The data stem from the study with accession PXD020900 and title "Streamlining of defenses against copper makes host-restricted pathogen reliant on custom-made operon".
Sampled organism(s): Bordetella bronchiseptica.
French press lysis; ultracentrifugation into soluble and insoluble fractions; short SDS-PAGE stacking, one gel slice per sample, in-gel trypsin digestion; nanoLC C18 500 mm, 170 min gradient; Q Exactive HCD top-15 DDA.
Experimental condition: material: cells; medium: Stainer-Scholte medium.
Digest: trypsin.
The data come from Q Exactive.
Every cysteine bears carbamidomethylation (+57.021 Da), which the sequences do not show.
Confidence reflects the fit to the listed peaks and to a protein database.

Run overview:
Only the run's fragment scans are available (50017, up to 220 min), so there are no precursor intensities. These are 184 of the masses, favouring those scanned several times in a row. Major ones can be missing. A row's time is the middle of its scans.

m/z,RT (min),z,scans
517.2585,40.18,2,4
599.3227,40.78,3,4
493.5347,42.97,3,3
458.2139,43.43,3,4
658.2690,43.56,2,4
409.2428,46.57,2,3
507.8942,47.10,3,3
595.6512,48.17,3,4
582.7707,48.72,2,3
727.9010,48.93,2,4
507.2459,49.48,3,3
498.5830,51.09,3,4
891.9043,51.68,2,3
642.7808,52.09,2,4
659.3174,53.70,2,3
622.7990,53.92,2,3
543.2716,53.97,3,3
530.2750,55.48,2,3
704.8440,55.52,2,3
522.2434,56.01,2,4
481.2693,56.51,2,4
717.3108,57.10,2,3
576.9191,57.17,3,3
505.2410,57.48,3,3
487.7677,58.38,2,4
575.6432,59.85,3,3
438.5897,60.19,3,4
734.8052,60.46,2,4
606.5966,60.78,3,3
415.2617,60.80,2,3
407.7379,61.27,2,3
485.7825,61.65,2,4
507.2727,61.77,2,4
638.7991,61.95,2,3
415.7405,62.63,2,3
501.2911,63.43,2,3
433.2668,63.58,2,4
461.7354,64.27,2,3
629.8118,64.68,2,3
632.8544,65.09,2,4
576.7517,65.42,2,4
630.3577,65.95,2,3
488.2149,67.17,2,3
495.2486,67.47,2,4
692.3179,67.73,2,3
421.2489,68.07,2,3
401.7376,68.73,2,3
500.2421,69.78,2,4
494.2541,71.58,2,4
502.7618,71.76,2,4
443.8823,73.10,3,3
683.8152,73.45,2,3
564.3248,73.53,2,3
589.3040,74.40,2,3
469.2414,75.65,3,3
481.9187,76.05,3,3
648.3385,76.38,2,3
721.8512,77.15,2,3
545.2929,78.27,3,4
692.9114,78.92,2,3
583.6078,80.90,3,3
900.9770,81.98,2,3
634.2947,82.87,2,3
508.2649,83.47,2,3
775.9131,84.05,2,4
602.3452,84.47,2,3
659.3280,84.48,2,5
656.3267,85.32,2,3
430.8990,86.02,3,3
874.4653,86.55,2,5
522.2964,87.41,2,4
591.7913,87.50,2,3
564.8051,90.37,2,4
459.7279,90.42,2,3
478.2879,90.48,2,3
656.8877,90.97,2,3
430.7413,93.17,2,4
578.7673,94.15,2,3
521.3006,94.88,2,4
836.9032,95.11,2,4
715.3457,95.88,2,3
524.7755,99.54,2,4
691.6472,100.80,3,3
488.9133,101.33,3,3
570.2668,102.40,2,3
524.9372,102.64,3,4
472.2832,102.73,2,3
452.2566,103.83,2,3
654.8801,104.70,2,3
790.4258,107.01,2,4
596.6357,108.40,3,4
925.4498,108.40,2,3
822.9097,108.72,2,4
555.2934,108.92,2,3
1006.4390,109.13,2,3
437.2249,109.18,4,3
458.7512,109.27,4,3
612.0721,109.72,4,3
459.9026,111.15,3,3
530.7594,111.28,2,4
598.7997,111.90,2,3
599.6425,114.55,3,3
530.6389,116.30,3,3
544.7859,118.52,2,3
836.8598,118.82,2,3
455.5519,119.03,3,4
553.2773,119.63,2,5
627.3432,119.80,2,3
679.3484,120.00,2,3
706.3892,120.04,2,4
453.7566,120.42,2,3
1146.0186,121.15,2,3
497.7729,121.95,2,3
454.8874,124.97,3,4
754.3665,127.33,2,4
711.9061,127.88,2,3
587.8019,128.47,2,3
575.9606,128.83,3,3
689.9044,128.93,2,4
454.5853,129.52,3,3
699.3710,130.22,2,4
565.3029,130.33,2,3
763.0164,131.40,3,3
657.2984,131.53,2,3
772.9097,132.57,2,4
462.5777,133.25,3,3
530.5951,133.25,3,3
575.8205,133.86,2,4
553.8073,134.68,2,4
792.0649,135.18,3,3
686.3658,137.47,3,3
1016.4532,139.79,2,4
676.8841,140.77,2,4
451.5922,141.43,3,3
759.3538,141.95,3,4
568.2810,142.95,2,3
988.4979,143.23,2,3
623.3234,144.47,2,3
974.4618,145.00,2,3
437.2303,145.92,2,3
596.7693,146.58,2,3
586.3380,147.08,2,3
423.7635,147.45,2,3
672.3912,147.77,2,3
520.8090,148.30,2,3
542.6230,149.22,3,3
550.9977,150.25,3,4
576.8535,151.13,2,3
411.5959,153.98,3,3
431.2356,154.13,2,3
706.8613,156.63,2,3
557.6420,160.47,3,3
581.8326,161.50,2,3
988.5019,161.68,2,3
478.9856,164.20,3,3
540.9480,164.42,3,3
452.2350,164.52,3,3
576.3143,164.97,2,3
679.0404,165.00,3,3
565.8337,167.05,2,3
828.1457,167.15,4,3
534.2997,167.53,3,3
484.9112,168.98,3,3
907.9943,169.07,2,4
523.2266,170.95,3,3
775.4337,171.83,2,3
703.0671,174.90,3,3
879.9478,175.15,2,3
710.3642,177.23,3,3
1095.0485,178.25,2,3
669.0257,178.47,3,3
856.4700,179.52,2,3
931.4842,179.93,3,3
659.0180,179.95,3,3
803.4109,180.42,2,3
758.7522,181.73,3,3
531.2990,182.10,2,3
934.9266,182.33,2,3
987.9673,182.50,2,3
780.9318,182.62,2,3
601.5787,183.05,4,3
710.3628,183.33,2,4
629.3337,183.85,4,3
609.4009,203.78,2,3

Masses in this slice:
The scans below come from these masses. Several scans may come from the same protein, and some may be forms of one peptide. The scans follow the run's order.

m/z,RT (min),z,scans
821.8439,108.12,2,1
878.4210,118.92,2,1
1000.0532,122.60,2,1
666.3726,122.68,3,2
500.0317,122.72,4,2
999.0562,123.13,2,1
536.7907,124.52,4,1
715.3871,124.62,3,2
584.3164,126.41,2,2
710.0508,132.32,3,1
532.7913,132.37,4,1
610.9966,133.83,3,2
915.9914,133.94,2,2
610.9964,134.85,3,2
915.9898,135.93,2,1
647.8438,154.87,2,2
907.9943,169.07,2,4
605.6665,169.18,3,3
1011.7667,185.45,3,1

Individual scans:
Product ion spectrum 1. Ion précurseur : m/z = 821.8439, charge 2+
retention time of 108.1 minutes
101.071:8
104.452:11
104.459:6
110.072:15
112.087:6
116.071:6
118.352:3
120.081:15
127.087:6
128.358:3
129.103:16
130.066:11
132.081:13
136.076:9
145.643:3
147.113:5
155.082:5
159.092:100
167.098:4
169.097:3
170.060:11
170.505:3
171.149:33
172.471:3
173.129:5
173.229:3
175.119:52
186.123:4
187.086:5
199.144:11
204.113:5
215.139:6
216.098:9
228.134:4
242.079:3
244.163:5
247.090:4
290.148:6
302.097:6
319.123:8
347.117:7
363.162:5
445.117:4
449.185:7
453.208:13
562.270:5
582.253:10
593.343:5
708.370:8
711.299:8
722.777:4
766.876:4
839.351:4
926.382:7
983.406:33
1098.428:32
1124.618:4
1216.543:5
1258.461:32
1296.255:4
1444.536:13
Ions assigned: 101.07 (imm. Q), 112.09 (imm. R-NH3), 136.08 (imm. Y), 159.09 (imm. W), 171.15 (a2), 175.12 (y1), 199.14 (b2), 216.10 (int. SQ), 290.15 (y2), 319.12 (int. WC-CO), 347.12 (int. WC), 453.21 (y3), 582.25 (y4), 711.30 (y5), 722.78 (y11++), 839.35 (y6), 926.38 (y7), 983.41 (y8), 1098.43 (y9), 1258.46 (y10), 1444.54 (y11)
Assignment: VVWCDGSQEEYDR
Estimated confidence: near certain, 99%
Source protein: Phosphoenolpyruvate carboxykinase [GTP] (pckG, Q7WJQ9)

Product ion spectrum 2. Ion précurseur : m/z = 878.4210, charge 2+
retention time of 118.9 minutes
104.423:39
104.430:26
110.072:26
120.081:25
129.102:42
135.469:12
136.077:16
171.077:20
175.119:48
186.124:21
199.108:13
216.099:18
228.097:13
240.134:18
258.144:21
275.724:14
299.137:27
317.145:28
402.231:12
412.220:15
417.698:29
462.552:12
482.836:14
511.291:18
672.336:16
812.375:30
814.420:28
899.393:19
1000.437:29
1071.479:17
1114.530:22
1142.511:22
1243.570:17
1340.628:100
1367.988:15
Ions assigned: 129.10 (a2), 136.08 (imm. Y), 175.12 (y1), 199.11 (int. PT), 240.13 (b3-H2O), 258.14 (b3), 317.15 (int. GTSA), 812.38 (y6), 899.39 (y7), 1000.44 (y8), 1071.48 (y9), 1142.51 (y10), 1243.57 (y11), 1340.63 (y12)
Assignment: VGTSAPTAATSWSNSYR
Estimated confidence: near certain, 99%
Source protein: TonB-dependent receptor plug domain protein (L490_4592, A0ABR4RKB6)

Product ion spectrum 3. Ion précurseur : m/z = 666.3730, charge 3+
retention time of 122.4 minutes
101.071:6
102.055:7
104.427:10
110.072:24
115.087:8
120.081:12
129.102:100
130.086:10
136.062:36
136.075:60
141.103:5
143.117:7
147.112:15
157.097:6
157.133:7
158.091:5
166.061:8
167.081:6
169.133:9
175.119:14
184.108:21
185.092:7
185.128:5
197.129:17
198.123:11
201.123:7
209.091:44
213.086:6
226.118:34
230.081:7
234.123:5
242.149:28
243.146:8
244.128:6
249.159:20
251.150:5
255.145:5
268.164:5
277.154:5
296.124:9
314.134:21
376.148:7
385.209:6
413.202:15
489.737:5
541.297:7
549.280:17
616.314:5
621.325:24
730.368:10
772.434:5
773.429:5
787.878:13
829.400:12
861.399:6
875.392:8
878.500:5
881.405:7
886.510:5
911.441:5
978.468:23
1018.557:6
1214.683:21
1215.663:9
Ions assigned: 102.06 (imm. E), 129.10 (y1-H2O), 130.09 (y1-NH3), 136.08 (imm. Y), 147.11 (y1), 226.12 (b2-NH3), 243.15 (b2), 268.16 (int. PVA), 296.12 (int. PSE-H2O), 314.13 (int. PSE), 376.15 (int. PDY), 413.20 (int. PSEV), 541.30 (int. PSEVK), 621.33 (y5), 1018.56 (y9), 1214.68 (y11)
Assignment: NKPSEVKPVALNVPDYVK
Estimated confidence: very likely, 90%
Source protein: Phosphoenolpyruvate carboxykinase [GTP] (pckG, Q7WJQ9)

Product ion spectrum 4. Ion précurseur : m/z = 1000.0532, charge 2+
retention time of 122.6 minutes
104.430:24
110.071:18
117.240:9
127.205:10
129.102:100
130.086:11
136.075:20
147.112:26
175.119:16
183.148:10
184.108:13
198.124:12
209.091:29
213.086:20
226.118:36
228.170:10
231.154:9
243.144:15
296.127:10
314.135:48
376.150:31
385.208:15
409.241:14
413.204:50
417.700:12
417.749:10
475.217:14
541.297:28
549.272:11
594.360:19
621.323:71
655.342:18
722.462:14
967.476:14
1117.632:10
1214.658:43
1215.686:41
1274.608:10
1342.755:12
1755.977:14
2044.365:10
Ions assigned: 129.10 (y1-H2O), 130.09 (y1-NH3), 136.08 (imm. Y), 147.11 (y1), 226.12 (b2-NH3), 228.17 (y2-H2O), 243.14 (b2), 314.14 (int. PSE), 376.15 (int. PDY), 409.24 (y3), 413.20 (int. PSEV), 475.22 (int. VPDY), 541.30 (int. PSEVK), 594.36 (int. PVALNV), 621.32 (y5), 655.34 (b6), 1117.63 (y10), 1214.66 (y11), 1342.76 (y12)
Assignment: NKPSEVKPVALNVPDYVK isolated at M+2
Estimated confidence: very likely, 90%
Source protein: Phosphoenolpyruvate carboxykinase [GTP] (pckG, Q7WJQ9)

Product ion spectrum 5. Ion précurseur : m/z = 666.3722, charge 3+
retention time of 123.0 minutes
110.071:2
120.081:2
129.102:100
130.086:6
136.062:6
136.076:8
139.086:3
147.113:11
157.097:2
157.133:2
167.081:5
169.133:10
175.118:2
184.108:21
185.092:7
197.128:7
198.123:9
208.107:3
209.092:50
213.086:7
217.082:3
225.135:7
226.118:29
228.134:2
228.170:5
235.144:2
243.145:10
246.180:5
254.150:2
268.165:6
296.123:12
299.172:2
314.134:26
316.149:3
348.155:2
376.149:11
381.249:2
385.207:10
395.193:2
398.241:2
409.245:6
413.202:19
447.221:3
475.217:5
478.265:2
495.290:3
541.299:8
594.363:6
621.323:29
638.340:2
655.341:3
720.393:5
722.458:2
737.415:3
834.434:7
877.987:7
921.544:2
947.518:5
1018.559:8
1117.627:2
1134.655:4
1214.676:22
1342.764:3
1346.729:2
The same precursor as scan 3. The peaks in common include scan 3's b2, y1, y5, y9 and y11.
Ions assigned: 129.10 (y1-H2O), 130.09 (y1-NH3), 136.08 (imm. Y), 147.11 (y1), 225.14 (b2-H2O), 226.12 (b2-NH3), 228.17 (y2-H2O), 243.15 (b2), 246.18 (y2), 268.17 (int. PVA), 296.12 (int. PSE-H2O), 299.17 (int. ALN), 314.13 (int. PSE), 316.15 (int. SEV), 376.15 (int. PDY), 381.25 (int. PVAL), 398.24 (int. VALN), 409.25 (y3), 413.20 (int. PSEV), 475.22 (int. VPDY), 495.29 (int. PVALN), 541.30 (int. PSEVK), 594.36 (int. PVALNV), 621.32 (y5), 655.34 (b6), 720.39 (y6), 834.43 (y7), 877.99 (y16++), 947.52 (y8), 1018.56 (y9), 1117.63 (y10), 1214.68 (y11), 1342.76 (y12)
Assignment: NKPSEVKPVALNVPDYVK
Estimated confidence: near certain, 99%
Source protein: Phosphoenolpyruvate carboxykinase [GTP] (pckG, Q7WJQ9)

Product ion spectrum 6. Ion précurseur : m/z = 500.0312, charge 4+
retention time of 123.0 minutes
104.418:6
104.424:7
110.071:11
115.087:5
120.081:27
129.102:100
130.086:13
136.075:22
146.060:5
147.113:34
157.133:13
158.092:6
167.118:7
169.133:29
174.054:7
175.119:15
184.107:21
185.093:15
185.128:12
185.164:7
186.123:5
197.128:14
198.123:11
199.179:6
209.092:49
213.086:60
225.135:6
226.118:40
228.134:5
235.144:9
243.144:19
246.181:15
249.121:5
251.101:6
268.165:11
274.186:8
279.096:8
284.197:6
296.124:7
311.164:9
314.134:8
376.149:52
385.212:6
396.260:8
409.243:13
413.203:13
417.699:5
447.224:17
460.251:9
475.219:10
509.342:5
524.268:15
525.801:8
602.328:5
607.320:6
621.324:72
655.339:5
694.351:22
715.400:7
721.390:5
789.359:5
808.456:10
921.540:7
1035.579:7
The same neutral mass as scan 5, in a different charge state and at about the same time. The peaks in common include scan 5's b2, b6, y1, y2, y3 and y5.
Ions assigned: 129.10 (y1-H2O), 130.09 (y1-NH3), 136.08 (imm. Y), 147.11 (y1), 225.14 (b2-H2O), 226.12 (b2-NH3), 243.14 (b2), 246.18 (y2), 268.17 (int. PVA), 284.20 (int. VAL), 296.12 (int. PSE-H2O), 311.16 (y5++), 314.13 (int. PSE), 376.15 (int. PDY), 396.26 (int. KPVA), 409.24 (y3), 413.20 (int. PSEV), 475.22 (int. VPDY), 524.27 (y4), 525.80 (b10++), 621.32 (y5), 655.34 (b6)
Assignment: NKPSEVKPVALNVPDYVK
Estimated confidence: very likely, 90%
Source protein: Phosphoenolpyruvate carboxykinase [GTP] (pckG, Q7WJQ9)

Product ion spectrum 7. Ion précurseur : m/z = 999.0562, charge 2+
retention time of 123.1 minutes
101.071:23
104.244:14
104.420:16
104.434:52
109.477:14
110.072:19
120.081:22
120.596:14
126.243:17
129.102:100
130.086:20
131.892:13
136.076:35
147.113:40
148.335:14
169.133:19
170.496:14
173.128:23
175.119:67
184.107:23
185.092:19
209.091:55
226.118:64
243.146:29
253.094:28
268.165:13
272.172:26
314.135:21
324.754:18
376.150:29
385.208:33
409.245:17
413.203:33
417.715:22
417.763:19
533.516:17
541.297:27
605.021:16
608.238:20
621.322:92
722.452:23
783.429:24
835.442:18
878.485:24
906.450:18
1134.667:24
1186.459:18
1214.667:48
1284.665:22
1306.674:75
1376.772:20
The same neutral mass as scan 3, at another charge. Shared peaks include scan 3's b2, y1, y5 and y11.
Ions assigned: 129.10 (y1-H2O), 130.09 (y1-NH3), 136.08 (imm. Y), 147.11 (y1), 226.12 (b2-NH3), 243.15 (b2), 268.17 (int. PVA), 314.14 (int. PSE), 376.15 (int. PDY), 409.25 (y3), 413.20 (int. PSEV), 541.30 (int. PSEVK), 621.32 (y5), 783.43 (b7), 1214.67 (y11), 1376.77 (b13)
Assignment: NKPSEVKPVALNVPDYVK
Estimated confidence: very likely, 90%
Source protein: Phosphoenolpyruvate carboxykinase [GTP] (pckG, Q7WJQ9)

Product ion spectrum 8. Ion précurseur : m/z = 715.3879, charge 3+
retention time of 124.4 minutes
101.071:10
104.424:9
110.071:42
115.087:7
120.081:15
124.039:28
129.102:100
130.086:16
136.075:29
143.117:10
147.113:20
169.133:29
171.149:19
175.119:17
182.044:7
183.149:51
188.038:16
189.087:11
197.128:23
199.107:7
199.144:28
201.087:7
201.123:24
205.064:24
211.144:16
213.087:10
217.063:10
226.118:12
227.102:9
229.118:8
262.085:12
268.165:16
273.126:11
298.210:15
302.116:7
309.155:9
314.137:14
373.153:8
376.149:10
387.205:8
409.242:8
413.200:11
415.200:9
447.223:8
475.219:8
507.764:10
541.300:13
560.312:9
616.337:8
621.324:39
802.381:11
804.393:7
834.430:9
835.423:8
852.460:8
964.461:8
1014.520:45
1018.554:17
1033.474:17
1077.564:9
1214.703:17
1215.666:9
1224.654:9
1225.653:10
Compared with scan 7, the neutral mass is about 147.04 Da heavier. Shared peaks include that scan's y1, y3 and y5.
Ions assigned: 129.10 (y1-H2O), 130.09 (y1-NH3), 136.08 (imm. Y), 147.11 (y1), 262.09 (b2), 373.15 (b3-NH3), 409.24 (y3), 621.32 (y5), 802.38 (b7), 834.43 (y7), 1018.55 (y9)
Assignment: M[+15.9949]NKPSEVKPVALNVPDYVK
Estimated confidence: very likely, 90%
Source protein: Phosphoenolpyruvate carboxykinase [GTP] (pckG, Q7WJQ9)

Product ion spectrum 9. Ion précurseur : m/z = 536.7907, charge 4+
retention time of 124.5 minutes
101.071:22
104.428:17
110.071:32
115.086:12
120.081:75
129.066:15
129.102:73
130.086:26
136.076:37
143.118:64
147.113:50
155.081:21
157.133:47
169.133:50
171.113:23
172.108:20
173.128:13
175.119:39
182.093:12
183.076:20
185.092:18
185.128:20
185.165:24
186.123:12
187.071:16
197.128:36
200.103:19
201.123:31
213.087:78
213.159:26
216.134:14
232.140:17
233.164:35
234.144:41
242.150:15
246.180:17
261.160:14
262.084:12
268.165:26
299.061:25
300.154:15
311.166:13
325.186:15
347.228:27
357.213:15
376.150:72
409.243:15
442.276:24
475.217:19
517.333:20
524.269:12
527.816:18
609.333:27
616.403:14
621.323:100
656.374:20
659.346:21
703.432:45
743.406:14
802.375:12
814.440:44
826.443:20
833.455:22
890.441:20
Same neutral mass as scan 8, in a different charge state and at about the same time. The peaks in common include scan 8's b2, b7, y1, y3 and y5.
Ions assigned: 129.10 (y1-H2O), 130.09 (y1-NH3), 136.08 (imm. Y), 147.11 (y1), 246.18 (y2), 262.08 (b2), 311.17 (y5++), 409.24 (y3), 524.27 (y4), 621.32 (y5), 802.38 (b7)
Assignment: M[+15.9949]NKPSEVKPVALNVPDYVK
Estimated confidence: very likely, 90%
Source protein: Phosphoenolpyruvate carboxykinase [GTP] (pckG, Q7WJQ9)

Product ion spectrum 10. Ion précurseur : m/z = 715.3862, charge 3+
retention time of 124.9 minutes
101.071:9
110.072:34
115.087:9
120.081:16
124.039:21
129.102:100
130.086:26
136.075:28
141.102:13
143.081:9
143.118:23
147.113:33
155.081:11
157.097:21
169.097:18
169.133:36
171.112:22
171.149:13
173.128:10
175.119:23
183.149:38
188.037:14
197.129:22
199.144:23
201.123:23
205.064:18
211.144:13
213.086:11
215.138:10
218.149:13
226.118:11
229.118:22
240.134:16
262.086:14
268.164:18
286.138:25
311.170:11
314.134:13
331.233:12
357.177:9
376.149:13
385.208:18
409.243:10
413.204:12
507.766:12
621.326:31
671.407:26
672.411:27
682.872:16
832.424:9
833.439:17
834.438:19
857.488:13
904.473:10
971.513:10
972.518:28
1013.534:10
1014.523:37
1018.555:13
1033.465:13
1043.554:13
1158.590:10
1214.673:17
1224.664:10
The same neutral mass as scan 9, in a different charge state and at about the same time. Shared peaks include scan 9's b2, y1, y3, y5 and y5++.
Ions assigned: 129.10 (y1-H2O), 130.09 (y1-NH3), 136.08 (imm. Y), 147.11 (y1), 262.09 (b2), 311.17 (y5++), 409.24 (y3), 621.33 (y5), 834.44 (y7), 1018.56 (y9), 1214.67 (y11)
Assignment: M[+15.9949]NKPSEVKPVALNVPDYVK
Estimated confidence: very likely, 90%
Source protein: Phosphoenolpyruvate carboxykinase [GTP] (pckG, Q7WJQ9)

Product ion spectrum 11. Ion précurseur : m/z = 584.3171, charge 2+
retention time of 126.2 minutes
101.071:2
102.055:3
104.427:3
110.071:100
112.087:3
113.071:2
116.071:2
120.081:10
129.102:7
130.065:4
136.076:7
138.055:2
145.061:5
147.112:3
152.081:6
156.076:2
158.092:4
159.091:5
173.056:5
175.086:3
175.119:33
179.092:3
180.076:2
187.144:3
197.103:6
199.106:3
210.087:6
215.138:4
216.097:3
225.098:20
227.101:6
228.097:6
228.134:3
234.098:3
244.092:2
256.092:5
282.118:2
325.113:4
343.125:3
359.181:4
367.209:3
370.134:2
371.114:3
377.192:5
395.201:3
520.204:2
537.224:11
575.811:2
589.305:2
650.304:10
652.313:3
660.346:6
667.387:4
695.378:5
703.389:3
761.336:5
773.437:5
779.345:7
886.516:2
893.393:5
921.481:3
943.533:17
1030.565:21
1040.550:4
Ions assigned: 102.06 (imm. E), 110.07 (imm. H), 112.09 (imm. R-NH3), 145.06 (int. SG), 158.09 (y1-NH3), 159.09 (imm. W), 175.12 (y1), 197.10 (a2), 225.10 (b2), 282.12 (b3), 367.21 (a4), 377.19 (b4-H2O), 395.20 (b4), 575.81 (precursor-NH3++), 589.31 (y4), 660.35 (y5), 773.44 (y6), 886.52 (y7), 943.53 (y8), 1030.57 (y9)
Assignment: HSGLIAWVER
Estimated confidence: near certain, 99%
Source protein: Phosphoenolpyruvate carboxykinase [GTP] (pckG, Q7WJQ9)

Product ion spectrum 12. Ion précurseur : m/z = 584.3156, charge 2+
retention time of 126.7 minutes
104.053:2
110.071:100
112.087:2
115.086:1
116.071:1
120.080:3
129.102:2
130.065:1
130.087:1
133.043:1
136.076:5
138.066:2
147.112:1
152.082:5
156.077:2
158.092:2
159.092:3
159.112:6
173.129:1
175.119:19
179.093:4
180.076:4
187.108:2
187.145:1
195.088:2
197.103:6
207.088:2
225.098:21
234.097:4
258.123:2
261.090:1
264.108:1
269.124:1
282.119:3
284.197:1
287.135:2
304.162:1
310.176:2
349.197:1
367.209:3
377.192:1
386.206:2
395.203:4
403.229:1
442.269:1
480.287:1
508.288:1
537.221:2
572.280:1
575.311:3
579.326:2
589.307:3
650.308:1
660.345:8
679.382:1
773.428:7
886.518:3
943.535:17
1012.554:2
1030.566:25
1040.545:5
Same precursor as scan 11. Recurring here: scan 11's b4, y1, y4, y5, y6, y7, y8 and y9.
Ions assigned: 110.07 (imm. H), 112.09 (imm. R-NH3), 158.09 (y1-NH3), 159.09 (imm. W), 175.12 (y1), 197.10 (a2), 207.09 (b2-H2O), 225.10 (b2), 258.12 (int. AW), 264.11 (b3-H2O), 282.12 (b3), 284.20 (int. GLI), 287.14 (y2-NH3), 304.16 (y2), 367.21 (a4), 377.19 (b4-H2O), 386.21 (y3-NH3), 395.20 (b4), 403.23 (y3), 508.29 (b5), 572.28 (y4-NH3), 575.31 (precursor-H2O++), 579.33 (b6), 589.31 (y4), 660.35 (y5), 773.43 (y6), 886.52 (y7), 943.54 (y8), 1012.55 (y9-H2O), 1030.57 (y9)
Assignment: HSGLIAWVER
Estimated confidence: near certain, 99%
Source protein: Phosphoenolpyruvate carboxykinase [GTP] (pckG, Q7WJQ9)

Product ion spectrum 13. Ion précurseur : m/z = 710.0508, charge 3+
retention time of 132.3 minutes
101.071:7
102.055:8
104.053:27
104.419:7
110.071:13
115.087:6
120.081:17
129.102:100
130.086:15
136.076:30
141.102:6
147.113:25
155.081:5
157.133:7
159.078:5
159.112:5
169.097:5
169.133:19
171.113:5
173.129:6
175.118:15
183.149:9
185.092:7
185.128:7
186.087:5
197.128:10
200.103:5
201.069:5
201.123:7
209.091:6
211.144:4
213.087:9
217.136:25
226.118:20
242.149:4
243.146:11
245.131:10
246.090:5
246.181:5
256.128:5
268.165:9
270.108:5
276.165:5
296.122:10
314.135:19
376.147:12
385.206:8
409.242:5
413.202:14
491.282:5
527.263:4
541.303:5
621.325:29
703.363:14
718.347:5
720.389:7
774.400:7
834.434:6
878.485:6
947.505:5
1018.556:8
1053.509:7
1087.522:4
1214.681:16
Relative to scan 9, this peptide measures about 16.00 Da lighter. Shared peaks include scan 9's y1, y2, y3 and y5.
Ions assigned: 102.06 (imm. E), 104.05 (imm. M), 129.10 (y1-H2O), 130.09 (y1-NH3), 136.08 (imm. Y), 147.11 (y1), 246.09 (b2), 246.18 (y2), 268.17 (int. PVA), 296.12 (int. PSE-H2O), 314.14 (int. PSE), 376.15 (int. PDY), 409.24 (y3), 413.20 (int. PSEV), 621.33 (y5), 703.36 (y6-NH3), 720.39 (y6), 834.43 (y7), 1018.56 (y9), 1214.68 (y11)
Assignment: MNKPSEVKPVALNVPDYVK
Estimated confidence: near certain, 99%
Source protein: Phosphoenolpyruvate carboxykinase [GTP] (pckG, Q7WJQ9)

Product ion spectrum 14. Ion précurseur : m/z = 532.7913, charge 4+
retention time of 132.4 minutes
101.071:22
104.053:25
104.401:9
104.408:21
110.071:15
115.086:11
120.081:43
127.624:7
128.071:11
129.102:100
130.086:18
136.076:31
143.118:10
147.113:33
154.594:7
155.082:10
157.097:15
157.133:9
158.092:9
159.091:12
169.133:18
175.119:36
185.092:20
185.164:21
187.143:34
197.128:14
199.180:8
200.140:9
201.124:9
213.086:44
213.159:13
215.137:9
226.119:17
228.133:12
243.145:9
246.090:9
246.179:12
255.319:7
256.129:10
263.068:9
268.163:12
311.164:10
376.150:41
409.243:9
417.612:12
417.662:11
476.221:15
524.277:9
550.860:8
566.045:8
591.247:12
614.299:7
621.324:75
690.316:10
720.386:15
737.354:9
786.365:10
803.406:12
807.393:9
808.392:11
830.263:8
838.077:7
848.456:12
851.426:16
Same neutral mass as scan 13, at another charge and at about the same time. Recurring here: that scan's b2, y1, y2, y3, y5 and y6.
Ions assigned: 104.05 (imm. M), 129.10 (y1-H2O), 130.09 (y1-NH3), 136.08 (imm. Y), 147.11 (y1), 246.09 (b2), 246.18 (y2), 268.16 (int. PVA), 311.16 (y5++), 409.24 (y3), 524.28 (y4), 621.32 (y5), 720.39 (y6)
Assignment: MNKPSEVKPVALNVPDYVK
Estimated confidence: very likely, 90%
Source protein: Phosphoenolpyruvate carboxykinase [GTP] (pckG, Q7WJQ9)
Likely interfering peptide: M[+15.9949]DLVDWDR (2+, m/z 533.24): 175.12 (y1), 263.07 (b2), 376.15 (b3), 476.22 (y3), 591.25 (y4), 690.32 (y5), 803.41 (y6)

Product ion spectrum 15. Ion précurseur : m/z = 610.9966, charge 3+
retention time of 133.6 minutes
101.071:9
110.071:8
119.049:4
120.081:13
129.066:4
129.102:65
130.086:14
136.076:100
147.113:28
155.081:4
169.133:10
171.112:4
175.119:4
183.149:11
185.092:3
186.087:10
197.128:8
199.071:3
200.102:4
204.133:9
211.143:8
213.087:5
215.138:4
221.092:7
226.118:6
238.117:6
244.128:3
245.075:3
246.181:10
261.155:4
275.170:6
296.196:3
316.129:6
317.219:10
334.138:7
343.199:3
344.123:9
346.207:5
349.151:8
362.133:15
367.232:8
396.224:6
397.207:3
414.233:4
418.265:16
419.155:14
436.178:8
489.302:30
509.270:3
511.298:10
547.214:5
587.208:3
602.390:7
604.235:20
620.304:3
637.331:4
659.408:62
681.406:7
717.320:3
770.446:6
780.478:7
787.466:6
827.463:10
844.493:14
Ions assigned: 101.07 (imm. Q), 129.10 (y1-H2O), 130.09 (y1-NH3), 136.08 (imm. Y), 147.11 (y1), 200.10 (int. AAG), 204.13 (y2), 275.17 (y3), 346.21 (y4), 397.21 (int. PLAD), 509.27 (y5), 620.30 (y6-NH3), 637.33 (y6)
Assignment: IKPLPLADM[+15.9949]AQQYAAGK
Estimated confidence: very likely, 90%
Source protein: Fructose-1,6-bisphosphate aldolase (fba, A0A0H3LJI9)

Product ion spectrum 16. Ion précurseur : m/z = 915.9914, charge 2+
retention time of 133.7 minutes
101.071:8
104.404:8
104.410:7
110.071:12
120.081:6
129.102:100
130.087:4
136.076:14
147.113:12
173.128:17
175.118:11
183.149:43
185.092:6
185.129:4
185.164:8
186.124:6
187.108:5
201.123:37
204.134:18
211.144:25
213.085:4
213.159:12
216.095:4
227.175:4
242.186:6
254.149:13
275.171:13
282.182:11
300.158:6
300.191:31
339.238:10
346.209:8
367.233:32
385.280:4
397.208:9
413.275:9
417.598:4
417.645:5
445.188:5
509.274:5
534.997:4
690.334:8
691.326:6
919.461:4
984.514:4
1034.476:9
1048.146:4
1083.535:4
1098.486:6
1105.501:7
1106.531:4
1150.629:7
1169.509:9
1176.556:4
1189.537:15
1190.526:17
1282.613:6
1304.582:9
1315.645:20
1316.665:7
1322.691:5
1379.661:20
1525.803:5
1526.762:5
Same neutral mass as scan 15, at another charge and at about the same time. Shared peaks include that scan's y1, y2, y3, y4 and y5.
Ions assigned: 101.07 (imm. Q), 129.10 (y1-H2O), 130.09 (y1-NH3), 136.08 (imm. Y), 147.11 (y1), 186.12 (y2-H2O), 187.11 (y2-NH3), 204.13 (y2), 242.19 (b2), 275.17 (y3), 282.18 (int. PLA), 300.16 (int. LAD), 339.24 (b3), 346.21 (y4), 397.21 (int. PLAD), 509.27 (y5), 690.33 (y13++), 919.46 (y9-CH4SO), 1098.49 (y10), 1282.61 (y12), 1379.66 (y13), 1525.80 (y15-CH4SO)
Assignment: IKPLPLADM[+15.9949]AQQYAAGK
Estimated confidence: near certain, 99%
Source protein: Fructose-1,6-bisphosphate aldolase (fba, A0A0H3LJI9)

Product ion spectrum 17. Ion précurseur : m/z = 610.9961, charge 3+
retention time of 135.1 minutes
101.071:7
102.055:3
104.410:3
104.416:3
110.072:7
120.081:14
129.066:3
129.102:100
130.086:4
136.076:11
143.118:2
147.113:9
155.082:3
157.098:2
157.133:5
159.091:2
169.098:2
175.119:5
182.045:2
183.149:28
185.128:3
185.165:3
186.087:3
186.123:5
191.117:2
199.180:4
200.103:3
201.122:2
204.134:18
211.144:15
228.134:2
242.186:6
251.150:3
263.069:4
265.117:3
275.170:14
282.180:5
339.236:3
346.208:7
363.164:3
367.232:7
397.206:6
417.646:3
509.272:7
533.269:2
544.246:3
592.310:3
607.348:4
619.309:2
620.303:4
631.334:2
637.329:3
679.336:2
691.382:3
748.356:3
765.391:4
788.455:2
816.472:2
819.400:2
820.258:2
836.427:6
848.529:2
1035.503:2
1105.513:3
The same precursor as scan 15, but 2 min later. Recurring here: that scan's y1, y2, y3, y4, y5 and y6.
Ions assigned: 101.07 (imm. Q), 129.10 (y1-H2O), 130.09 (y1-NH3), 136.08 (imm. Y), 147.11 (y1), 186.12 (y2-H2O), 200.10 (int. AAG), 204.13 (y2), 242.19 (b2), 275.17 (y3), 282.18 (int. PLA), 339.24 (b3), 346.21 (y4), 363.16 (int. QYA), 397.21 (int. PLAD), 509.27 (y5), 544.25 (int. PLADM[+15.9949]), 607.35 (int. PLPLAD), 620.30 (y6-NH3), 637.33 (y6), 748.36 (y7-NH3), 765.39 (y7), 819.40 (y8-NH3), 836.43 (y8), 848.53 (b8)
Assignment: IKPLPLADM[+15.9949]AQQYAAGK
Estimated confidence: near certain, 99%
Source protein: Fructose-1,6-bisphosphate aldolase (fba, A0A0H3LJI9)

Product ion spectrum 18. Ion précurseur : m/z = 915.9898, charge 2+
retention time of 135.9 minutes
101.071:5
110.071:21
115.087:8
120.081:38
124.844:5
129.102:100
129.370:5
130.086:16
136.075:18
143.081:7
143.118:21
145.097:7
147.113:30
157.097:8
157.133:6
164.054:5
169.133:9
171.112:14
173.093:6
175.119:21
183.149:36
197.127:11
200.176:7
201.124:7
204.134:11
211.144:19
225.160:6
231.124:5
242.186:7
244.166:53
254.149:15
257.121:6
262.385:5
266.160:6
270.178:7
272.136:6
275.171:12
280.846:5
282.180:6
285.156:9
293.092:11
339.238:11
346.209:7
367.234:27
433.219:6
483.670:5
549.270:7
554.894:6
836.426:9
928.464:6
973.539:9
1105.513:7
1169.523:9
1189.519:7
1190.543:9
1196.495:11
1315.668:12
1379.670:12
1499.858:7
Same neutral mass as scan 17, in a different charge state. Recurring here: that scan's b2, b3, y1, y2, y3, y4 and y8.
Ions assigned: 101.07 (imm. Q), 129.10 (y1-H2O), 130.09 (y1-NH3), 136.08 (imm. Y), 147.11 (y1), 204.13 (y2), 225.16 (b2-NH3), 242.19 (b2), 275.17 (y3), 339.24 (b3), 346.21 (y4), 836.43 (y8), 1169.52 (y11), 1315.67 (y13-CH4SO), 1379.67 (y13)
Assignment: IKPLPLADM[+15.9949]AQQYAAGK
Estimated confidence: near certain, 99%
Source protein: Fructose-1,6-bisphosphate aldolase (fba, A0A0H3LJI9)

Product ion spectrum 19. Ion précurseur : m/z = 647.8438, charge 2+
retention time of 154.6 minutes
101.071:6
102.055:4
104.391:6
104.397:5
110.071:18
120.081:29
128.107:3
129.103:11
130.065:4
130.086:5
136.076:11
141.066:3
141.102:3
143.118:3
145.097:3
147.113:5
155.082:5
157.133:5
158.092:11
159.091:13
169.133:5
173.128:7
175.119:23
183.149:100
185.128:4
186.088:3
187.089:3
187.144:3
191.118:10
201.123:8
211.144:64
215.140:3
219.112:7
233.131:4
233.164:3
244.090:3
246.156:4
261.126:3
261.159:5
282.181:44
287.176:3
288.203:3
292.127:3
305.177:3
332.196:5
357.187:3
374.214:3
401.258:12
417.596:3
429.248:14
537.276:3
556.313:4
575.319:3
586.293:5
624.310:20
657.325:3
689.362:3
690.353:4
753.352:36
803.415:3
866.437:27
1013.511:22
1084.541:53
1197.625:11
Ions assigned: no ion series assigned
Assignment: no peptide assigned

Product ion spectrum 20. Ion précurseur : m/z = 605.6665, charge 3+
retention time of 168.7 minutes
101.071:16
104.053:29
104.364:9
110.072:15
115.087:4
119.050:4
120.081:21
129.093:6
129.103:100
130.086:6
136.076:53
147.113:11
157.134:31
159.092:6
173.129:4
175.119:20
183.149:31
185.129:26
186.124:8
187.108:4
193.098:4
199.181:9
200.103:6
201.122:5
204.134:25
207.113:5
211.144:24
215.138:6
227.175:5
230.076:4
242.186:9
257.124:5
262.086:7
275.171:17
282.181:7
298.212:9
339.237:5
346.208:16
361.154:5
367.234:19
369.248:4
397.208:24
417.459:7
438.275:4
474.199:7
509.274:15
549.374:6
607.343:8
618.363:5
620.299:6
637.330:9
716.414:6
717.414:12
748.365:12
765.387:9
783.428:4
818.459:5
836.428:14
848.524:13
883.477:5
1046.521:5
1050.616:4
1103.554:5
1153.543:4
Compared with scan 18, this peptide measures about 15.99 Da lighter. Recurring here: scan 18's b2, b3, y1, y2, y3, y4 and y8. Shifted by that mass: that scan's y11 to 1153.54.
Ions assigned: 101.07 (imm. Q), 104.05 (imm. M), 129.10 (y1-H2O), 130.09 (y1-NH3), 136.08 (imm. Y), 147.11 (y1), 186.12 (y2-H2O), 187.11 (y2-NH3), 200.10 (int. AAG), 204.13 (y2), 242.19 (b2), 275.17 (y3), 282.18 (int. PLA), 339.24 (b3), 346.21 (y4), 397.21 (int. PLAD), 509.27 (y5), 549.37 (b5), 607.34 (int. PLPLAD), 620.30 (y6-NH3), 637.33 (y6), 748.37 (y7-NH3), 765.39 (y7), 836.43 (y8), 848.52 (b8), 1153.54 (y11)
Assignment: IKPLPLADMAQQYAAGK
Estimated confidence: near certain, 99%
Source protein: Fructose-1,6-bisphosphate aldolase (fba, A0A0H3LJI9)

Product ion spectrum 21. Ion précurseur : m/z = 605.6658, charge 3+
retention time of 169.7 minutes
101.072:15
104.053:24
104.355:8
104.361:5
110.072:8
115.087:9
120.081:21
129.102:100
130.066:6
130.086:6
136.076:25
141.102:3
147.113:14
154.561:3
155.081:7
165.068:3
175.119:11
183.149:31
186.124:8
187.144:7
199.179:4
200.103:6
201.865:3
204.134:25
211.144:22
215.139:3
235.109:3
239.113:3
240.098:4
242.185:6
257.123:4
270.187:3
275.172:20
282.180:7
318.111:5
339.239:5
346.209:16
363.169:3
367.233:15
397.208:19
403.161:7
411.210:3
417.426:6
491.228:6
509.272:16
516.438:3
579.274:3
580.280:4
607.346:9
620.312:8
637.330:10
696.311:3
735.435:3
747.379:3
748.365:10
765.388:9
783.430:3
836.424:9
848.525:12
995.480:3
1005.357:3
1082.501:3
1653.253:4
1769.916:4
The same precursor as scan 20. The peaks in common include scan 20's y1, y2, y3, y4, y5, y6, y7 and y8.
Ions assigned: 101.07 (imm. Q), 104.05 (imm. M), 129.10 (y1-H2O), 130.09 (y1-NH3), 136.08 (imm. Y), 147.11 (y1), 186.12 (y2-H2O), 200.10 (int. AAG), 204.13 (y2), 242.19 (b2), 275.17 (y3), 282.18 (int. PLA), 318.11 (int. ADM), 339.24 (b3), 346.21 (y4), 363.17 (int. QYA), 397.21 (int. PLAD), 491.23 (int. AQQY), 509.27 (y5), 607.35 (int. PLPLAD), 637.33 (y6), 748.37 (y7-NH3), 765.39 (y7), 836.42 (y8), 848.53 (b8), 1082.50 (y10)
Assignment: IKPLPLADMAQQYAAGK
Estimated confidence: near certain, 99%
Source protein: Fructose-1,6-bisphosphate aldolase (fba, A0A0H3LJI9)

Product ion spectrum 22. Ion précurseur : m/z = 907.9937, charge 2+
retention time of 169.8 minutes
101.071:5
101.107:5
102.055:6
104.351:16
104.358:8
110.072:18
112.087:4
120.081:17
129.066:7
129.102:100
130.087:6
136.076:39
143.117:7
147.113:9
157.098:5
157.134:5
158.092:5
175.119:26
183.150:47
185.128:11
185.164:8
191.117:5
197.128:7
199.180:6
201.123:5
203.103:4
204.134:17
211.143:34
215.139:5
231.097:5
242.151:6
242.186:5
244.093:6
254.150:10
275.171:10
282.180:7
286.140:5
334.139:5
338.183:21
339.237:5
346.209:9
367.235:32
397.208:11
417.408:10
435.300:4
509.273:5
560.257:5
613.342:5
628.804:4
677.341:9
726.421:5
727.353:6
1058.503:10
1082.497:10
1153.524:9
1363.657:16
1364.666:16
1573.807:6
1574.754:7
The same neutral mass as scan 21, at another charge and at about the same time. The peaks in common include scan 21's b2, b3, y1, y2, y3, y4, y5 and y10.
Ions assigned: 101.07 (imm. Q), 101.11 (imm. K), 129.10 (y1-H2O), 130.09 (y1-NH3), 136.08 (imm. Y), 147.11 (y1), 204.13 (y2), 242.19 (b2), 275.17 (y3), 282.18 (int. PLA), 339.24 (b3), 346.21 (y4), 397.21 (int. PLAD), 435.30 (b4-NH3), 509.27 (y5), 1082.50 (y10), 1153.52 (y11), 1363.66 (y13), 1364.67 (y13 M+1), 1573.81 (y15)
Assignment: IKPLPLADMAQQYAAGK
Estimated confidence: near certain, 99%
Source protein: Fructose-1,6-bisphosphate aldolase (fba, A0A0H3LJI9)

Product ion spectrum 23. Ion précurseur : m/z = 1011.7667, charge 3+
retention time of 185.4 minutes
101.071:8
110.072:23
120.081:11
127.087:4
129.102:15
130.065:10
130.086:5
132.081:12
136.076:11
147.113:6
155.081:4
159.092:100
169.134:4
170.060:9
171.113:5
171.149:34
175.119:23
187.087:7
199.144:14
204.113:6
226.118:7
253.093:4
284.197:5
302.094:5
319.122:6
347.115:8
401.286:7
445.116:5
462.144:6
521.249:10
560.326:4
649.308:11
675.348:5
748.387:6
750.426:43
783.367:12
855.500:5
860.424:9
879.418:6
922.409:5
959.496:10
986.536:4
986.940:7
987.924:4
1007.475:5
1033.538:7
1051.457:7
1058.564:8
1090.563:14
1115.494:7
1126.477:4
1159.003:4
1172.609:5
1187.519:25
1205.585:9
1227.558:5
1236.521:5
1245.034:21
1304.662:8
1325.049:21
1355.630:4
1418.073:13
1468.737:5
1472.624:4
Against scan 1, this peptide measures about 1390.61 Da heavier. Recurring here: that scan's b2 and y1. Shifted by that mass, divided by the ion's charge: scan 1's y11++ to 1418.07 (y23++ here).
Ions assigned: 101.07 (imm. Q), 136.08 (imm. Y), 159.09 (imm. W), 171.15 (a2), 175.12 (y1), 199.14 (b2), 319.12 (int. WC-CO), 347.12 (int. WC), 462.14 (int. WCD), 521.25 (y5), 649.31 (y6), 748.39 (y7), 783.37 (y13++), 879.42 (y8), 922.41 (y15++), 986.94 (y16++), 1007.48 (y9), 1051.46 (y17++), 1115.49 (y18++), 1159.00 (y19++), 1187.52 (y20++), 1236.52 (y21-NH3++), 1245.03 (y21++), 1325.05 (y22++), 1418.07 (y23++)
Assignment: VVWCDGSQEEYDRLCEQMVQGGTMR
Estimated confidence: near certain, 99%
Source protein: Phosphoenolpyruvate carboxykinase [GTP] (pckG, Q7WJQ9)

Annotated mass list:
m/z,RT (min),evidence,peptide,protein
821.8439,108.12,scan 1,VVWCDGSQEEYDR,pckG
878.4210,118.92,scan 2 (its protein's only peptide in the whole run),VGTSAPTAATSWSNSYR,TonB-dependent receptor plug domain protein (A0ABR4RKB6) (rests on one peptide)
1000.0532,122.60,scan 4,NKPSEVKPVALNVPDYVK isolated at M+2,pckG
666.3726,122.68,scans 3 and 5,NKPSEVKPVALNVPDYVK,pckG
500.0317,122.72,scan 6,NKPSEVKPVALNVPDYVK,pckG
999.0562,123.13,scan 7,NKPSEVKPVALNVPDYVK,pckG
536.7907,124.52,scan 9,M[+15.9949]NKPSEVKPVALNVPDYVK,pckG
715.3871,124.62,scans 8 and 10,M[+15.9949]NKPSEVKPVALNVPDYVK,pckG
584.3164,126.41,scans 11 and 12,HSGLIAWVER,pckG
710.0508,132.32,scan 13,MNKPSEVKPVALNVPDYVK,pckG
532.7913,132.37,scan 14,MNKPSEVKPVALNVPDYVK,pckG
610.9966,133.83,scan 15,IKPLPLADM[+15.9949]AQQYAAGK,fba
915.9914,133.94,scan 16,IKPLPLADM[+15.9949]AQQYAAGK,fba
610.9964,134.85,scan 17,IKPLPLADM[+15.9949]AQQYAAGK,fba
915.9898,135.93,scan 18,IKPLPLADM[+15.9949]AQQYAAGK,fba
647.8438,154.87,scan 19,unlabelled,-
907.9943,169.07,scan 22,IKPLPLADMAQQYAAGK,fba
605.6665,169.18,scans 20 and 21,IKPLPLADMAQQYAAGK,fba
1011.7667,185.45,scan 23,VVWCDGSQEEYDRLCEQMVQGGTMR,pckG

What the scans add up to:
- Scans 1, 3, 4, 5, 6, 7, 8, 9, 10, 11, 12, 13, 14 and 23: 5 peptides of Phosphoenolpyruvate carboxykinase [GTP] (pckG, Q7WJQ9). These scans cover residues 1-29 and 39-63 of its 618 residues.